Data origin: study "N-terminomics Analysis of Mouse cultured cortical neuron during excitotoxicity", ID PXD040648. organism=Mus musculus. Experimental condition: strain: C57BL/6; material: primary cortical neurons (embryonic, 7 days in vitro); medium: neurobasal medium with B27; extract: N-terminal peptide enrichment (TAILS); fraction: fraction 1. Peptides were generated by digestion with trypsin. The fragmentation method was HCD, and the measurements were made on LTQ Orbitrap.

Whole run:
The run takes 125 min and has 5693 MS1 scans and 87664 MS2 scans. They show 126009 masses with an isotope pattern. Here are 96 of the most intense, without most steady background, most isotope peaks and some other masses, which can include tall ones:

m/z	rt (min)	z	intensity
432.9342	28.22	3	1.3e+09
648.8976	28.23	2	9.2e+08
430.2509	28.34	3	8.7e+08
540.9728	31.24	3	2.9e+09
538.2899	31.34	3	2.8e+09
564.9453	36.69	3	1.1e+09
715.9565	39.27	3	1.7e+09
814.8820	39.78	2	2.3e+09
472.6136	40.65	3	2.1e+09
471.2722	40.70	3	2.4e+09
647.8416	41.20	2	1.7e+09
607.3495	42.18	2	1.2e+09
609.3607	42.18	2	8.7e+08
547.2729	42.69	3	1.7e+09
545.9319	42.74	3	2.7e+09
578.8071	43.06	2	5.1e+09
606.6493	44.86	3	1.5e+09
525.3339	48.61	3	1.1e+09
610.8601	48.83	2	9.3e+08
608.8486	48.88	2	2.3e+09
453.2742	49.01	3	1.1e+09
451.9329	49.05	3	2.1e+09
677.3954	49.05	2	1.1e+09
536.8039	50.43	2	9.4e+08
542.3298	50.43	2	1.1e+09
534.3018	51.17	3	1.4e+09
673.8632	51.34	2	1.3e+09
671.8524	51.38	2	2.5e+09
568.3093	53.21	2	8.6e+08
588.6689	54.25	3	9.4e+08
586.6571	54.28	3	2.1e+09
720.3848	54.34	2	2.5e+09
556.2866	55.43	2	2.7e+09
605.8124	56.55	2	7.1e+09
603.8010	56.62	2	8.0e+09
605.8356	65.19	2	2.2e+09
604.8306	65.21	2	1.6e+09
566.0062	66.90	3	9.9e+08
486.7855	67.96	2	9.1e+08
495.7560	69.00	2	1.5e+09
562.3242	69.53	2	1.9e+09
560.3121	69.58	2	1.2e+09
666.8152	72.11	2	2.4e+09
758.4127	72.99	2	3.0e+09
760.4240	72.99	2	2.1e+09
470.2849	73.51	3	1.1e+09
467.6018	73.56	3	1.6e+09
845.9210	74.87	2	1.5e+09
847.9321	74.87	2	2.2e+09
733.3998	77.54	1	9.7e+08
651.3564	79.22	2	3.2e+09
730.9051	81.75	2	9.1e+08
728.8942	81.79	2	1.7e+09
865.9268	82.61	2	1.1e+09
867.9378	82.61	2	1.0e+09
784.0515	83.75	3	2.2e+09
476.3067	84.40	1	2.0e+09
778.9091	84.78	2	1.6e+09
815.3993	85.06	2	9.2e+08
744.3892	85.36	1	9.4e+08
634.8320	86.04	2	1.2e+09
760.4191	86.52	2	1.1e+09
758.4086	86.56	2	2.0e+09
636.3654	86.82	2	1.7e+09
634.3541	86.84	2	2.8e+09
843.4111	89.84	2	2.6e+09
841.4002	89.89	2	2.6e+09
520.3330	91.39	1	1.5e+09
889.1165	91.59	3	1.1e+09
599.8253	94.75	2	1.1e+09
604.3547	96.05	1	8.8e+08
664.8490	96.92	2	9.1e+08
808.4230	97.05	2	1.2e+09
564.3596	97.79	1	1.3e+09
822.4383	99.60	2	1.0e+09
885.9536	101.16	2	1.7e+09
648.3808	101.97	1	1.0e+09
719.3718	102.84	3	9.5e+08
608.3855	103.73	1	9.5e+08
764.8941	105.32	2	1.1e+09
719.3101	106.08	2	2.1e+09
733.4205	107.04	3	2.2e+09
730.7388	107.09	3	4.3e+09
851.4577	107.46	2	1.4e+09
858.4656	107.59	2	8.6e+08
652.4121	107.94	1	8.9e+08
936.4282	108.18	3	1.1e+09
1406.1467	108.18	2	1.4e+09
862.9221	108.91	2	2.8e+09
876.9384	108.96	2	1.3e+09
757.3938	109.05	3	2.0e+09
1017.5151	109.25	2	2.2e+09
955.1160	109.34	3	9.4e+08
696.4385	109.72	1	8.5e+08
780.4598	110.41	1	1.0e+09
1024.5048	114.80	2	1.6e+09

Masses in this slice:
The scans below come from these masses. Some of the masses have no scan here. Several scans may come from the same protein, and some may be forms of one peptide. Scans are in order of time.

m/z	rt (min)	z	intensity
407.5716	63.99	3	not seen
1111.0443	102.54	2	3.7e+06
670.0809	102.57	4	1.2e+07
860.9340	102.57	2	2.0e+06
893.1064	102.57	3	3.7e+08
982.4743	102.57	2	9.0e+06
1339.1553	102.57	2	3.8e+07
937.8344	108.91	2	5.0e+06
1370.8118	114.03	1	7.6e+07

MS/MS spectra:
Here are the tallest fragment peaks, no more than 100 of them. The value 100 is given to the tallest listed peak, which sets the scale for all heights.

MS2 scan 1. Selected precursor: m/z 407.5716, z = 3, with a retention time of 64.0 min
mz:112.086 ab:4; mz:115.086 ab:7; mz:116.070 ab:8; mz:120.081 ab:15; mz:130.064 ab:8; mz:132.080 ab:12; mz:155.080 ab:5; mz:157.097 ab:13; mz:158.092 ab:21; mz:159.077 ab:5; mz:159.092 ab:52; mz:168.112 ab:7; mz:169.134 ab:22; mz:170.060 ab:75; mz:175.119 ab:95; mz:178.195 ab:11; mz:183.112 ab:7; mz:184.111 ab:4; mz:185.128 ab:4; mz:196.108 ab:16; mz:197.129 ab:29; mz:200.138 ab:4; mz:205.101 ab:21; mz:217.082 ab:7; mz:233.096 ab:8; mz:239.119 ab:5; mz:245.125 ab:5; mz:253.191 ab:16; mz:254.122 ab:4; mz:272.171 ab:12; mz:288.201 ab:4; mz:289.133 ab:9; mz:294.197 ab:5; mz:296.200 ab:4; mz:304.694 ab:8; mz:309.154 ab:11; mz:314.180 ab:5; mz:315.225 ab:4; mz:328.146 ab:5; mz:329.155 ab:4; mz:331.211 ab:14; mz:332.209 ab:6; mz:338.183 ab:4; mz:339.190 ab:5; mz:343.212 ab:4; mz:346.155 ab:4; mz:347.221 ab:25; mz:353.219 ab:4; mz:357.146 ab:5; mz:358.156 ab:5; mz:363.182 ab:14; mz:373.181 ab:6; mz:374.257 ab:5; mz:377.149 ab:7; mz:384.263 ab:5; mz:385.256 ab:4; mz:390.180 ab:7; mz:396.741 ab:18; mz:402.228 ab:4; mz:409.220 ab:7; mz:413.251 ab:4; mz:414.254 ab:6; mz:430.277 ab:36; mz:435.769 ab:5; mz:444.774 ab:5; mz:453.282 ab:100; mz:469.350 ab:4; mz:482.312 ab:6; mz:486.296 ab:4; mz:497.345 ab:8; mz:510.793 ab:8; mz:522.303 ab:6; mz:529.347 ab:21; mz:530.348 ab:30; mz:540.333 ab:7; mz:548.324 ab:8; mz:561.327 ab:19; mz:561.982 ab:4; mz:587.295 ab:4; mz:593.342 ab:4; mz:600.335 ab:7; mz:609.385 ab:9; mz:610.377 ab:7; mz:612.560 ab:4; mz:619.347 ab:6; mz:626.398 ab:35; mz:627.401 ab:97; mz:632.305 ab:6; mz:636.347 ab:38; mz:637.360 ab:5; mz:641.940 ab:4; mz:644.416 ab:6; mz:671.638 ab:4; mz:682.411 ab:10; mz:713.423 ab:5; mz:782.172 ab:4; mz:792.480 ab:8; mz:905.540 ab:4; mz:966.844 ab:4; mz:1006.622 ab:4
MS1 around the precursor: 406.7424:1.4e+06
Putative peptide: [Dimethyl]-ATDLK[Dimethyl]NLFSR (0.90)
Assignments:
112.086  R-17 immonium
120.081  F immonium
158.092  y1-17
175.119  y1
183.112  b2-18
196.108  y3-18^2
245.125  y2-17
384.263  int. LK[Dimethyl]N
396.741  y6^2
409.220  y3
444.774  y7-17^2
453.282  y7^2
486.296  int. TDLK[Dimethyl]
497.345  int. LK[Dimethyl]NL
510.793  y8^2
522.303  y4
636.347  y5
792.480  y6

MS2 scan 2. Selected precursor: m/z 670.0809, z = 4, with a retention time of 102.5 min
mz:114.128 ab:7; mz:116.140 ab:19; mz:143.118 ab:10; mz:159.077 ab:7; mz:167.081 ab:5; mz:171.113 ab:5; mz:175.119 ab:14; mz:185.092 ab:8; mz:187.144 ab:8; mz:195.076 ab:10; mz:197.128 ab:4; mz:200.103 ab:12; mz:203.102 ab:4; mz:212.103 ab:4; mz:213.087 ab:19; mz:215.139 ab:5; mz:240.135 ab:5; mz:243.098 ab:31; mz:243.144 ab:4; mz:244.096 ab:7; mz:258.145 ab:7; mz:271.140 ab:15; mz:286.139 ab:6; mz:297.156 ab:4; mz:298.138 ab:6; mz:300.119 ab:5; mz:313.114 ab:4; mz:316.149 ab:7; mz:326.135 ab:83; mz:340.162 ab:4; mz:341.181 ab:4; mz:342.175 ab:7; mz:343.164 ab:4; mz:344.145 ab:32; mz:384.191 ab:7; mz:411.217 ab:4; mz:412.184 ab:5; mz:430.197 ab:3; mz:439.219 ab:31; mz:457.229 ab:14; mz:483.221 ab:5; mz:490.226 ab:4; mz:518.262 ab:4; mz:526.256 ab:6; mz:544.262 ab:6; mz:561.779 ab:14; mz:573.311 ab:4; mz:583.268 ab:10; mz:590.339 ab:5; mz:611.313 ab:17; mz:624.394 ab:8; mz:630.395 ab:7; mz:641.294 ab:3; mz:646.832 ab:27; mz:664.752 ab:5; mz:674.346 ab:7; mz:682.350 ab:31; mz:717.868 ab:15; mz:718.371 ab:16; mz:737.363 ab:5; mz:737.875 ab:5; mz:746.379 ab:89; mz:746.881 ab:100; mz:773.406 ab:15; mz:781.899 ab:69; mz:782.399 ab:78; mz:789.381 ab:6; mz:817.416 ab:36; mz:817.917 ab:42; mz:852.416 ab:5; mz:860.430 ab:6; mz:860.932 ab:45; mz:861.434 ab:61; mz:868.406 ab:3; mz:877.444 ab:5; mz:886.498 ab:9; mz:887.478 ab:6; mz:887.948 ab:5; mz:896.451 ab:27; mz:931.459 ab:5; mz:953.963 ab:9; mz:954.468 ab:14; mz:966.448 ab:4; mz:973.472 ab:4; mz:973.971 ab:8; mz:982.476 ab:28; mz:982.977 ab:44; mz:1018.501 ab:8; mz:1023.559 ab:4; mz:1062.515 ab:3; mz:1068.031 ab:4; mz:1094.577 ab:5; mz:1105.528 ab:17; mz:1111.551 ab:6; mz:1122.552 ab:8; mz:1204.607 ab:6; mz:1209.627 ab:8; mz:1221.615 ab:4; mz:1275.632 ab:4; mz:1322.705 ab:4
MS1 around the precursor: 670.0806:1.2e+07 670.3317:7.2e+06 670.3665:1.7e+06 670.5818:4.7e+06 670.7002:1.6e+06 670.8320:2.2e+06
Putative peptide: [Acetyl]-AETLSGLGDASAAGAAAVSSAASETGTRR (0.99)
Assignments:
143.118  int. GL-28
159.077  int. AS
171.113  int. GL
175.119  y1
187.144  int. TL-28
197.128  int. TL-18
200.103  int. AAG
215.139  int. TL
240.135  int. LSG-18
243.098  b2
258.145  int. LSG
271.140  int. AAGA
286.139  int. LGD
316.149  a3
326.135  b3-18
343.164  int. GLGD
344.145  b3
439.219  b4-18
457.229  b4
518.262  y10^2
526.256  b5-18
544.262  b5
561.779  y11^2
573.311  y5-17
583.268  b6-18
590.339  y5
611.313  y12^2
646.832  y13^2
682.350  y14^2
717.868  y15^2
718.371  y15^2 M+1
746.379  y16^2
746.881  y16^2 M+1
781.899  y17^2
782.399  y17^2 M+1
789.381  y7-17
817.416  y18^2
817.917  y18^2 M+1
852.416  y19-17^2
860.430  y8-17
860.932  y19^2
861.434  y19^2 M+1
868.406  b9-18
877.444  y8
896.451  y20^2
931.459  y9-17
953.963  y21^2
954.468  y21^2 M+1
973.472  y22-18^2
973.971  y22-17^2
982.476  y22^2
982.977  y22^2 M+1
1105.528  y11-17
1122.552  y11
1221.615  y12
1275.632  y13-17

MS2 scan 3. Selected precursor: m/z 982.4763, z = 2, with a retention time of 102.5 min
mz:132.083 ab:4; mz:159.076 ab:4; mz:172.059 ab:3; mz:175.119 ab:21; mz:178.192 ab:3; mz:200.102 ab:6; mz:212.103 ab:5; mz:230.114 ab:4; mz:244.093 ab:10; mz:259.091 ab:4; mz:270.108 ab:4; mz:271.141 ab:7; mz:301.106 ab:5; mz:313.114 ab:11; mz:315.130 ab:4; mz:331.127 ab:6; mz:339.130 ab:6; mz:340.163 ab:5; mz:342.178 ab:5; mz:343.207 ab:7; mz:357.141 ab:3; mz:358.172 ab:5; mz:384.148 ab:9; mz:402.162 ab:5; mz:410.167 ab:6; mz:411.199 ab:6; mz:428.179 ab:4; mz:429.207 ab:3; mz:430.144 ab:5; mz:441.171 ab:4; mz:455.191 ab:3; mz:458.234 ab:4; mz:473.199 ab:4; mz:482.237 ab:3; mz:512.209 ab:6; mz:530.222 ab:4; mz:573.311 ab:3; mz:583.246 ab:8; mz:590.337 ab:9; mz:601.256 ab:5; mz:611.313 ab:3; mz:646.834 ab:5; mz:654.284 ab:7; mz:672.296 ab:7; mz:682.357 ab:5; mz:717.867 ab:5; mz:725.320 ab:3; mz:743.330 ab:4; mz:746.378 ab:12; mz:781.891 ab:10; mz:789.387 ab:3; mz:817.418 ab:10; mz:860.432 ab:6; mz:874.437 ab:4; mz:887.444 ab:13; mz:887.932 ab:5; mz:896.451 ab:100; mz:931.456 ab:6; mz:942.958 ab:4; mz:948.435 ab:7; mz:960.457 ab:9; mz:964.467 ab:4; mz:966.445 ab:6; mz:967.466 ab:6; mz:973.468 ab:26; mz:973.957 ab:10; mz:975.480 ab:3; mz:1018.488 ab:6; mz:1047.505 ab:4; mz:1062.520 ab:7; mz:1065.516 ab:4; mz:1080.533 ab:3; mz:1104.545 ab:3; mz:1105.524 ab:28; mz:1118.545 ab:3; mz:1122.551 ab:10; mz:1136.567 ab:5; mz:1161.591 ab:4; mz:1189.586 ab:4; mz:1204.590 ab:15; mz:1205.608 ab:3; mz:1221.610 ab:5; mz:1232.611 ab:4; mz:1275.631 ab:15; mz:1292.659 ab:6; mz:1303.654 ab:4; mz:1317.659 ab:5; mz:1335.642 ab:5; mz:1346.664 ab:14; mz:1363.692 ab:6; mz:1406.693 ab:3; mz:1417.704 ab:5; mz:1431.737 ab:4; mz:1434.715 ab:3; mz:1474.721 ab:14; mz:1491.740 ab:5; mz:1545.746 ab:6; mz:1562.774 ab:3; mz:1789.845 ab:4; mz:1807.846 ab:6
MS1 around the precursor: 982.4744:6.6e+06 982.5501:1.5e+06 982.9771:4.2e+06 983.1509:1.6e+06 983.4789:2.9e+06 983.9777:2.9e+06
Compared with scan 2, this peptide measures about 713.36 Da lighter. The two peak together, so the shorter may have broken off the longer in the ion source. Recurring here: scan 2's y12^2, y13^2, y14^2, y15^2, y16^2, y17^2, y18^2 and y20^2.
Putative peptide: GDASAAGAAAVSSAASETGTRR (0.99)
Assignments:
159.076  int. AS
175.119  y1
200.102  int. AAG
212.103  int. ASA-18
230.114  int. ASA
244.093  b3
271.141  int. AAGA
313.114  b4-18
331.127  b4
384.148  b5-18
402.162  b5
455.191  b6-18
473.199  b6
512.209  b7-18
530.222  b7
573.311  y5-17
583.246  b8-18
590.337  y5
601.256  b8
611.313  y12^2
646.834  y13^2
654.284  b9-18
672.296  b9
682.357  y14^2
717.867  y15^2
725.320  b10-18
743.330  b10
746.378  y16^2
781.891  y17^2
789.387  y7-17
817.418  y18^2
860.432  y8-17
887.444  y20-18^2
887.932  y20-17^2
896.451  y20^2
931.456  y9-17
973.468  parent-18^2
973.957  parent-17^2
1018.488  y10-17
1104.545  y11-18
1105.524  y11-17
1122.551  y11
1204.590  y12-17
1221.610  y12
1275.631  y13-17
1292.659  y13
1346.664  y14-17
1363.692  y14
1417.704  y15-17
1434.715  y15
1474.721  y16-17
1491.740  y16
1545.746  y17-17
1562.774  y17
1789.845  b21

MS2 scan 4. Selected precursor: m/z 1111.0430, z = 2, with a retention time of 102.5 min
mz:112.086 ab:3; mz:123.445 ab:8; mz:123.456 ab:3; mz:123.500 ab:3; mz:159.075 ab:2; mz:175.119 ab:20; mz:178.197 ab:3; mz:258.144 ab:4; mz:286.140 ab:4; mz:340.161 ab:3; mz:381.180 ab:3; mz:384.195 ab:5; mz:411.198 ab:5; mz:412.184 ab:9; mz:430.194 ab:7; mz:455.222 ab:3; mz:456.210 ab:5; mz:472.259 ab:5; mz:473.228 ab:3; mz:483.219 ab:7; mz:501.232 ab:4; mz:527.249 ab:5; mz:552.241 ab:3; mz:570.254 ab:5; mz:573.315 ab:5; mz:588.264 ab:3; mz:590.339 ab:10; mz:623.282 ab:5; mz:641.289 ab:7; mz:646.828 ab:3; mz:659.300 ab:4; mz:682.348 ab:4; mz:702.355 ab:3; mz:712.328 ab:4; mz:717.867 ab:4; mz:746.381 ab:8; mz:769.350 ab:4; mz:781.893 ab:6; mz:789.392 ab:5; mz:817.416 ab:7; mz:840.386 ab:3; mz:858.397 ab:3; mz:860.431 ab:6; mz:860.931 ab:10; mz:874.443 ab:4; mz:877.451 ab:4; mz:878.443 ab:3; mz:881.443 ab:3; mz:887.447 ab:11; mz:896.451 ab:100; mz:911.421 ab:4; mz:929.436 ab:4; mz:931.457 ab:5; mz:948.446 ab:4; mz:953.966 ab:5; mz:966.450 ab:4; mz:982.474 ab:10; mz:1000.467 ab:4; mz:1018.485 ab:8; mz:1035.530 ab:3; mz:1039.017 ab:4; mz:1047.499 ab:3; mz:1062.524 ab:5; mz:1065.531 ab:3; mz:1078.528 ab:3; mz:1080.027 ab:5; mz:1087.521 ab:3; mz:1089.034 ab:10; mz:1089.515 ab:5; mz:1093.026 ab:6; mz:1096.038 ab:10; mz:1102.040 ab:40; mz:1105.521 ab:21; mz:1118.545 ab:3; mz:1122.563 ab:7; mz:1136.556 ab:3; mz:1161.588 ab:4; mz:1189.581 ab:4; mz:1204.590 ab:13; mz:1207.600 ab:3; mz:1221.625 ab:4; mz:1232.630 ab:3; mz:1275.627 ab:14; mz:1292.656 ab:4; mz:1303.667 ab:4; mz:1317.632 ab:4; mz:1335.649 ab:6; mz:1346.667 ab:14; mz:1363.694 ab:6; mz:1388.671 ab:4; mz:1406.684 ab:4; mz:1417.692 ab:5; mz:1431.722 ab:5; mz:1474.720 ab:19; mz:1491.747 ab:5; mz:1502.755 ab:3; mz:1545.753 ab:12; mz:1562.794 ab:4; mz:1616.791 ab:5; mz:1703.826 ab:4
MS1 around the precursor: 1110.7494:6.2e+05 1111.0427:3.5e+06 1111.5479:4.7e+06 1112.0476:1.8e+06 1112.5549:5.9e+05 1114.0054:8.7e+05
Relative to scan 3, this peptide measures about 257.13 Da heavier. The two peak together, so the shorter may have broken off the longer in the ion source. Shared peaks include scan 3's y14^2, y15^2, y16, y16^2, y17, y17^2, y18^2 and y20^2. Moved by the same mass: scan 3's b3 to 501.232 (b6 here), b4 to 588.264 (b7 here), b5 to 659.300 (b8 here), b8 to 858.397 (b11 here), b9 to 929.436 (b12 here).
Putative peptide: SGLGDASAAGAAAVSSAASETGTRR (0.99)
Assignments:
112.086  R-17 immonium
159.075  int. AS
175.119  y1
258.144  b3
286.140  int. LGD
412.184  b5-18
430.194  b5
472.259  y4-17
483.219  b6-18
501.232  b6
570.254  b7-18
573.315  y5-17
588.264  b7
590.339  y5
641.289  b8-18
646.828  y13^2
659.300  b8
682.348  y14^2
702.355  y6-17
712.328  b9-18
717.867  y15^2
746.381  y16^2
769.350  b10-18
781.893  y17^2
789.392  y7-17
817.416  y18^2
840.386  b11-18
858.397  b11
860.431  y8-17
860.931  y19^2
877.451  y8
887.447  y20-18^2
896.451  y20^2
911.421  b12-18
929.436  b12
931.457  y9-17
953.966  y21^2
982.474  y22^2
1000.467  b13
1018.485  y10-17
1035.530  y10
1039.017  y23^2
1102.040  parent-18^2
1105.521  y11-17
1122.563  y11
1204.590  y12-17
1221.625  y12
1275.627  y13-17
1292.656  y13
1346.667  y14-17
1363.694  y14
1417.692  y15-17
1474.720  y16-17
1491.747  y16
1545.753  y17-17
1562.794  y17
1616.791  y18-17
1703.826  y19-17

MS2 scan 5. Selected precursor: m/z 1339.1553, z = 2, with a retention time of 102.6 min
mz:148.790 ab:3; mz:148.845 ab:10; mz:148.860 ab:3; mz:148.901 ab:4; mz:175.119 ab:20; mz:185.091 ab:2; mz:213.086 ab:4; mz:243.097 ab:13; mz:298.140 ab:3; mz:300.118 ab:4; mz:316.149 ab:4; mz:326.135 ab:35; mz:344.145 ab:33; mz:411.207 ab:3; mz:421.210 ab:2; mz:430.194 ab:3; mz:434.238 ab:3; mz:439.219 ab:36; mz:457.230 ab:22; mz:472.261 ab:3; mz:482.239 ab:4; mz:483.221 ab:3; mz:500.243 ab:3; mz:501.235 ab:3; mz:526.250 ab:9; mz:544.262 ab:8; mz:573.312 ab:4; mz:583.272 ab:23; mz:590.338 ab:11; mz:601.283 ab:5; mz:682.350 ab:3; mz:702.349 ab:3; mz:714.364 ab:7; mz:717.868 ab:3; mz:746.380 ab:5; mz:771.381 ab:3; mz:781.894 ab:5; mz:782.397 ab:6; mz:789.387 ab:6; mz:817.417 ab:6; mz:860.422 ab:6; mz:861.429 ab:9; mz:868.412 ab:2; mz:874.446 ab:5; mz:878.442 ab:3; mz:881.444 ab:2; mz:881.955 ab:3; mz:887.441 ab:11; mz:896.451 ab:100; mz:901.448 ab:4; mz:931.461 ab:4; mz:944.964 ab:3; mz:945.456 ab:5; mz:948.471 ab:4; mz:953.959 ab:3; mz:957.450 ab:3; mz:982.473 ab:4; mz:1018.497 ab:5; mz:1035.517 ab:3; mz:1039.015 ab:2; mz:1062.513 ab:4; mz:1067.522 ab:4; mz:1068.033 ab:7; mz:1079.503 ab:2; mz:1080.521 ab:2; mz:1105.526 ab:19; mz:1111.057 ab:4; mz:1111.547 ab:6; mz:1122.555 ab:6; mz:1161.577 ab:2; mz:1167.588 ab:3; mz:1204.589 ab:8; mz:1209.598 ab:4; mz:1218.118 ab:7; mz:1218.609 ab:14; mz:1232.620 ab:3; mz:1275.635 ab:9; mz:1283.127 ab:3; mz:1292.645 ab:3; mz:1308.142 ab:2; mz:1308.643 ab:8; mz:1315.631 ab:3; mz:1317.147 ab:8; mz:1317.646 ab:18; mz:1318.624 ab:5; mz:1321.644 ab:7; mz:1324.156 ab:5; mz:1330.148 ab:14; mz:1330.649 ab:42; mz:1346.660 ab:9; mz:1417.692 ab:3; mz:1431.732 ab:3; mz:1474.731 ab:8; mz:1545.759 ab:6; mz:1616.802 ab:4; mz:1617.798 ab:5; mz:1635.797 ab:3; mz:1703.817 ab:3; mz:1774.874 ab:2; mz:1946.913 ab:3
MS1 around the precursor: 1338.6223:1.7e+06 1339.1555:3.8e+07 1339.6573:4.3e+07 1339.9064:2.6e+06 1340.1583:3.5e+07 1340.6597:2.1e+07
The same neutral mass as scan 2, in a different charge state and at about the same time. Recurring here: that scan's y14^2, y15^2, y16^2, y17^2, y18^2, y20^2, y21^2 and y22^2.
Putative peptide: [Acetyl]-AETLSGLGDASAAGAAAVSSAASETGTRR (0.99)
Assignments:
175.119  y1
243.097  b2
316.149  a3
326.135  b3-18
344.145  b3
439.219  b4-18
457.230  b4
472.261  y4-17
526.250  b5-18
544.262  b5
573.312  y5-17
583.272  b6-18
590.338  y5
601.283  b6
682.350  y14^2
702.349  y6-17
714.364  b7
717.868  y15^2
746.380  y16^2
771.381  b8
781.894  y17^2
782.397  y17^2 M+1
789.387  y7-17
817.417  y18^2
860.422  y8-17
868.412  b9-18
887.441  y20-18^2
896.451  y20^2
931.461  y9-17
944.964  y21-18^2
945.456  y21-17^2
953.959  y21^2
957.450  b10
982.473  y22^2
1018.497  y10-17
1035.517  y10
1039.015  y23^2
1067.522  y24^2
1068.033  y24^2 M+1
1105.526  y11-17
1111.057  y25^2
1122.555  y11
1167.588  y26^2
1204.589  y12-17
1209.598  y27-17^2
1218.118  y27^2
1218.609  y27^2 M+1
1275.635  y13-17
1292.645  y13
1330.148  parent-18^2
1330.649  parent-17^2
1346.660  y14-17
1417.692  y15-17
1474.731  y16-17
1545.759  y17-17
1616.802  y18-17
1617.798  y18-17 M+1
1703.817  y19-17
1774.874  y20-17
1946.913  y22-17

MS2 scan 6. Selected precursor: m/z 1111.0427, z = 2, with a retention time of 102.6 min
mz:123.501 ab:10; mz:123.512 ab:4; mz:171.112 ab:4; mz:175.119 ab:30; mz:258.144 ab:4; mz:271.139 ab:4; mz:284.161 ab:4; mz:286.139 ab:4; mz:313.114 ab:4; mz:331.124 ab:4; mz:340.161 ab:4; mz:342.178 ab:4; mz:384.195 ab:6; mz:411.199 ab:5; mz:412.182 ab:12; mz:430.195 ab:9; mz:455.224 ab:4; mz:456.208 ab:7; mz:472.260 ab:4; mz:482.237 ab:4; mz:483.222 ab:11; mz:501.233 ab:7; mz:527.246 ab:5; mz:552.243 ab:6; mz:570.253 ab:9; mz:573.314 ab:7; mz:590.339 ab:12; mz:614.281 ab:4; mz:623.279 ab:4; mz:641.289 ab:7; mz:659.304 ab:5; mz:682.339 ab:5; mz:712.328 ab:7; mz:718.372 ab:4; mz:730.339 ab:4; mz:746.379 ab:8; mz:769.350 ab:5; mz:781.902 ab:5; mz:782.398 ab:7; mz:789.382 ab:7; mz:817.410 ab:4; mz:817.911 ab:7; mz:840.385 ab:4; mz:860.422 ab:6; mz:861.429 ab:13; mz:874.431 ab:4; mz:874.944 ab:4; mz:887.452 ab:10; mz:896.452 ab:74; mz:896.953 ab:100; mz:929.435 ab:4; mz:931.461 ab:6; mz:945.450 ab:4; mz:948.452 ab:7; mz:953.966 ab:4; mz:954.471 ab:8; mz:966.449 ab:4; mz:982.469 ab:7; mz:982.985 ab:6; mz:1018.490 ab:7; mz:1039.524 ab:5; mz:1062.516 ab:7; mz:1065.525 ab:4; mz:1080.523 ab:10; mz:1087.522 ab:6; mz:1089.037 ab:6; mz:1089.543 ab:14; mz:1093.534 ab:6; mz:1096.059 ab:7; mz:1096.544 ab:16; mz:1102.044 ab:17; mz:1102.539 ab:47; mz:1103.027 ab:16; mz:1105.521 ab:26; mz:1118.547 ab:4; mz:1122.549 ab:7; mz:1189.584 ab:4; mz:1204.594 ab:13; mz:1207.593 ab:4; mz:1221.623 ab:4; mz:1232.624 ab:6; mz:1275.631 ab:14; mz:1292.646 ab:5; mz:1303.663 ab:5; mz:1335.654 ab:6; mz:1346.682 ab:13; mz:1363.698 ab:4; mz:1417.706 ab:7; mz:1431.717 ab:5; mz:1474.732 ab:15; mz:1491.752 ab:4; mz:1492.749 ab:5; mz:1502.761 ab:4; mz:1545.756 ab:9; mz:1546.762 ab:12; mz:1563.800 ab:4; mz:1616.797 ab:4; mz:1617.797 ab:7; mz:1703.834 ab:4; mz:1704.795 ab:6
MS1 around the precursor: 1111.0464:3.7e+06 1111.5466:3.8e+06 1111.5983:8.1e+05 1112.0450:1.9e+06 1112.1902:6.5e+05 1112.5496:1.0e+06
Same precursor as scan 4 and at about the same time. Shared peaks include scan 4's y14, y16, y16^2, y17^2, y18^2, y20^2, y21^2 and y22^2.
Putative peptide: SGLGDASAAGAAAVSSAASETGTRR (0.99)
Assignments:
171.112  int. GL
175.119  y1
258.144  b3
271.139  int. AAGA
286.139  int. LGD
331.124  int. GDAS
412.182  b5-18
430.195  b5
472.260  y4-17
483.222  b6-18
501.233  b6
570.253  b7-18
573.314  y5-17
590.339  y5
641.289  b8-18
659.304  b8
712.328  b9-18
730.339  b9
746.379  y16^2
769.350  b10-18
781.902  y17^2
782.398  y17^2 M+1
789.382  y7-17
817.410  y18^2
817.911  y18^2 M+1
840.385  b11-18
860.422  y8-17
887.452  y20-18^2
896.452  y20^2
896.953  y20^2 M+1
929.435  b12
931.461  y9-17
945.450  y21-17^2
953.966  y21^2
954.471  y21^2 M+1
982.469  y22^2
1018.490  y10-17
1102.044  parent-18^2
1102.539  parent-17^2
1105.521  y11-17
1122.549  y11
1204.594  y12-17
1221.623  y12
1275.631  y13-17
1292.646  y13
1346.682  y14-17
1363.698  y14
1417.706  y15-17
1474.732  y16-17
1491.752  y16
1492.749  y16 M+1
1545.756  y17-17
1546.762  y17-17 M+1
1616.797  y18-17
1617.797  y18-17 M+1
1703.834  y19-17

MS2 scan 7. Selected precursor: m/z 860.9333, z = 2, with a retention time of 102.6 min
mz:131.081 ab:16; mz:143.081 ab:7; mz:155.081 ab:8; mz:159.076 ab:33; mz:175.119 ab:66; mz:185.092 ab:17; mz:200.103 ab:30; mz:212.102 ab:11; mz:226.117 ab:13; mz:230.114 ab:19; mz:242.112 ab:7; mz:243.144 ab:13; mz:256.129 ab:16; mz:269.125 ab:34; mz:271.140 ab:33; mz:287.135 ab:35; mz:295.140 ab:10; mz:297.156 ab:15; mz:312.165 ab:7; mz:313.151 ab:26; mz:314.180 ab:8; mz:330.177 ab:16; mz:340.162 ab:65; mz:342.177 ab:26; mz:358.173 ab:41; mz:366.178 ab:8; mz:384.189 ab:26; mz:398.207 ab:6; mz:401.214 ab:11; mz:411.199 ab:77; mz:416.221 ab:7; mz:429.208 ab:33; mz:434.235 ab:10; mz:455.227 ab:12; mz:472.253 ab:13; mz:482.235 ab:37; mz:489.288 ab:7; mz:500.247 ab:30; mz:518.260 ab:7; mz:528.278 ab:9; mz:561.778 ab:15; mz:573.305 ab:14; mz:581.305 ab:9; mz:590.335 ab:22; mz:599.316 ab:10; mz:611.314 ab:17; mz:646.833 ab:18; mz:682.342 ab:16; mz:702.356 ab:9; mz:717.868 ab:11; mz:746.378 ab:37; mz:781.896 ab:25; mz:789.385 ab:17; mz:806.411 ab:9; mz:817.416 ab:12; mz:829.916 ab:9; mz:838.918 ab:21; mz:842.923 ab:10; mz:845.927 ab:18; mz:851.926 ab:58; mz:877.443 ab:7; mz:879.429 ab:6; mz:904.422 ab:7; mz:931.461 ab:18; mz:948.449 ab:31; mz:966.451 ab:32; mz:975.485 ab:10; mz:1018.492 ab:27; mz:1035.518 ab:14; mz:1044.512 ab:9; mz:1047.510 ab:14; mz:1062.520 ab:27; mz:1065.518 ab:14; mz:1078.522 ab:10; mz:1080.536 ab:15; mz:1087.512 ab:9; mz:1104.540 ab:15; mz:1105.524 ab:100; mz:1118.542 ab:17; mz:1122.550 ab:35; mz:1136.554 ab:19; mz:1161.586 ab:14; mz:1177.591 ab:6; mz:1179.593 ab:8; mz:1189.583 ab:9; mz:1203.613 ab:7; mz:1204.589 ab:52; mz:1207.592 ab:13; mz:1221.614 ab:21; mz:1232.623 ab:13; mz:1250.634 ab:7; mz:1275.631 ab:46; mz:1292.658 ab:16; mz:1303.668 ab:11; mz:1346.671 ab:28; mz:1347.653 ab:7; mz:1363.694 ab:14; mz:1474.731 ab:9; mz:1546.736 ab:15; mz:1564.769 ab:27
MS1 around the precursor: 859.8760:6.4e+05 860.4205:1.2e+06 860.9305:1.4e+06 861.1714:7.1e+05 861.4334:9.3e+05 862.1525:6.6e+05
Compared with scan 3, the neutral mass is about 243.09 Da lighter. The two peak together, so the shorter may have broken off the longer in the ion source. The peaks in common include scan 3's y13, y13^2, y14, y14^2, y15^2, y16^2, y17^2 and y18^2. Moved by the same mass: that scan's b5 to 159.076 (b2 here), b6 to 230.114 (b3 here), b7 to 287.135 (b4 here), b8 to 358.173 (b5 here), b9 to 429.208 (b6 here).
Putative peptide: SAAGAAAVSSAASETGTRR (0.99)
Assignments:
131.081  a2
143.081  int. AA
159.076  b2
175.119  y1
200.103  int. AAG
212.102  b3-18
230.114  b3
269.125  b4-18
271.140  int. AAGA
287.135  b4
330.177  a5
340.162  b5-18
358.173  b5
401.214  a6
411.199  b6-18
429.208  b6
472.253  a7
482.235  b7-18
489.288  y4
500.247  b7
518.260  y10^2
561.778  y11^2
573.305  y5-17
581.305  b8-18
590.335  y5
599.316  b8
611.314  y12^2
646.833  y13^2
682.342  y14^2
702.356  y6-17
717.868  y15^2
746.378  y16^2
781.896  y17^2
789.385  y7-17
806.411  y7
817.416  y18^2
851.926  parent-18^2
877.443  y8
931.461  y9-17
1018.492  y10-17
1035.518  y10
1104.540  y11-18
1105.524  y11-17
1122.550  y11
1203.613  y12-18
1204.589  y12-17
1221.614  y12
1275.631  y13-17
1292.658  y13
1346.671  y14-17
1363.694  y14
1474.731  y16-17
1546.736  b18

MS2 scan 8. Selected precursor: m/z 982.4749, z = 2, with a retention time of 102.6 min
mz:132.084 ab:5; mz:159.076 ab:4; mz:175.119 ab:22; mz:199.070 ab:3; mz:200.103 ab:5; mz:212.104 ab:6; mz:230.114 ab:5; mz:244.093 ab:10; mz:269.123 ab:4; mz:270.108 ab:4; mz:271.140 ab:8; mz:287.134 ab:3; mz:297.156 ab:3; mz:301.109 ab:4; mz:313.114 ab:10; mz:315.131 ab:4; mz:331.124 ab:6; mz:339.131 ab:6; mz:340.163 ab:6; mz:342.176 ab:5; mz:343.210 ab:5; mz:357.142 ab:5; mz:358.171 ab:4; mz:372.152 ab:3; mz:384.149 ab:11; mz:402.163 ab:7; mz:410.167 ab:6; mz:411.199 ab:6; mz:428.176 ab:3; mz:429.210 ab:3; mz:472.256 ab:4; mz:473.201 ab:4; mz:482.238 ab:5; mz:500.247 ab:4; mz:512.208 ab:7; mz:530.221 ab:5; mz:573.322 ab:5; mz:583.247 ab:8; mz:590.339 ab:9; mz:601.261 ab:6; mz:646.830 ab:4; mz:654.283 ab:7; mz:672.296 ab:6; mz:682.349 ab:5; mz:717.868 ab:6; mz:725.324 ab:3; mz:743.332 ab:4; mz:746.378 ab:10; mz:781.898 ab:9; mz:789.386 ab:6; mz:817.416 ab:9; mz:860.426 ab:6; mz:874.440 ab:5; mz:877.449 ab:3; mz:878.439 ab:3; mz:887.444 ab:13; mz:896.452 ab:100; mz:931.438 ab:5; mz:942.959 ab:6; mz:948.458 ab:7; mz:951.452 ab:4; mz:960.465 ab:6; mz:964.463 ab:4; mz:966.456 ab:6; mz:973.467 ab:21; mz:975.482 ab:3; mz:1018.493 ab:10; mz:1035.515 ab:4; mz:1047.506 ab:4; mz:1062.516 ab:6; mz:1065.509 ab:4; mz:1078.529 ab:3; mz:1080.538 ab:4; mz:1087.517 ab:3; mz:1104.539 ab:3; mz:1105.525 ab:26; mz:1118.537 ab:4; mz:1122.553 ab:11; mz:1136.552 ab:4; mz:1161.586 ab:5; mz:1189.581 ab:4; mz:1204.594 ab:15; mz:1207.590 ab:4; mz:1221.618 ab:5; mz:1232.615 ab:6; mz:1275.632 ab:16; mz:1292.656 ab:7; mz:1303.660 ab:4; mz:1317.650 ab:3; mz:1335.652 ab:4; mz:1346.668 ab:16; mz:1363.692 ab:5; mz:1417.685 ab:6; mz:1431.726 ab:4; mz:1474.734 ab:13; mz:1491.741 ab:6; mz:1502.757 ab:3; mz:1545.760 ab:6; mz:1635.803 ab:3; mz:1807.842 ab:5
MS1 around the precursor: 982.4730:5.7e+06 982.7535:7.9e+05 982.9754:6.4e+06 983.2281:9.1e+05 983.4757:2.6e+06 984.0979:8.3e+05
The same precursor as scan 3 and at about the same time. Shared peaks include that scan's y14, y14^2, y15^2, y16, y16^2, y17^2, y18^2 and y20^2.
Putative peptide: GDASAAGAAAVSSAASETGTRR (0.99)
Assignments:
159.076  int. AS
175.119  y1
200.103  int. AAG
212.104  int. ASA-18
230.114  int. ASA
244.093  b3
271.140  int. AAGA
287.134  int. SAAG
313.114  b4-18
331.124  b4
384.149  b5-18
402.163  b5
473.201  b6
512.208  b7-18
530.221  b7
583.247  b8-18
590.339  y5
601.261  b8
646.830  y13^2
654.283  b9-18
672.296  b9
682.349  y14^2
717.868  y15^2
725.324  b10-18
743.332  b10
746.378  y16^2
781.898  y17^2
789.386  y7-17
817.416  y18^2
860.426  y8-17
877.449  y8
887.444  y20-18^2
896.452  y20^2
973.467  parent-18^2
1018.493  y10-17
1035.515  y10
1104.539  y11-18
1105.525  y11-17
1122.553  y11
1204.594  y12-17
1221.618  y12
1275.632  y13-17
1292.656  y13
1346.668  y14-17
1363.692  y14
1474.734  y16-17
1491.741  y16
1545.760  y17-17

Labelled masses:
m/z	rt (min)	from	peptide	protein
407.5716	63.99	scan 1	[Dimethyl]-ATDLK[Dimethyl]NLFSR	Safb
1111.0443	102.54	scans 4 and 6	SGLGDASAAGAAAVSSAASETGTRR	Safb
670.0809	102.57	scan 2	[Acetyl]-AETLSGLGDASAAGAAAVSSAASETGTRR	Safb
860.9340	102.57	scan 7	SAAGAAAVSSAASETGTRR	Safb
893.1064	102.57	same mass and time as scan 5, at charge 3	[Acetyl]-AETLSGLGDASAAGAAAVSSAASETGTRR	Safb
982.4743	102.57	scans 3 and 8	GDASAAGAAAVSSAASETGTRR	Safb
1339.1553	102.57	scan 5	[Acetyl]-AETLSGLGDASAAGAAAVSSAASETGTRR	Safb
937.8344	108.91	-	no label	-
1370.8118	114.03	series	probably a PEG-type polymer or detergent, one of a series with steps of C2H4O	-

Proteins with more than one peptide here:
- Scans 1, 2, 3, 4, 5, 6, 7 and 8: 5 peptides of Scaffold attachment factor B1 (Safb, D3YXK2). These scans cover residues 2-30 and 441-450 of its 937 residues.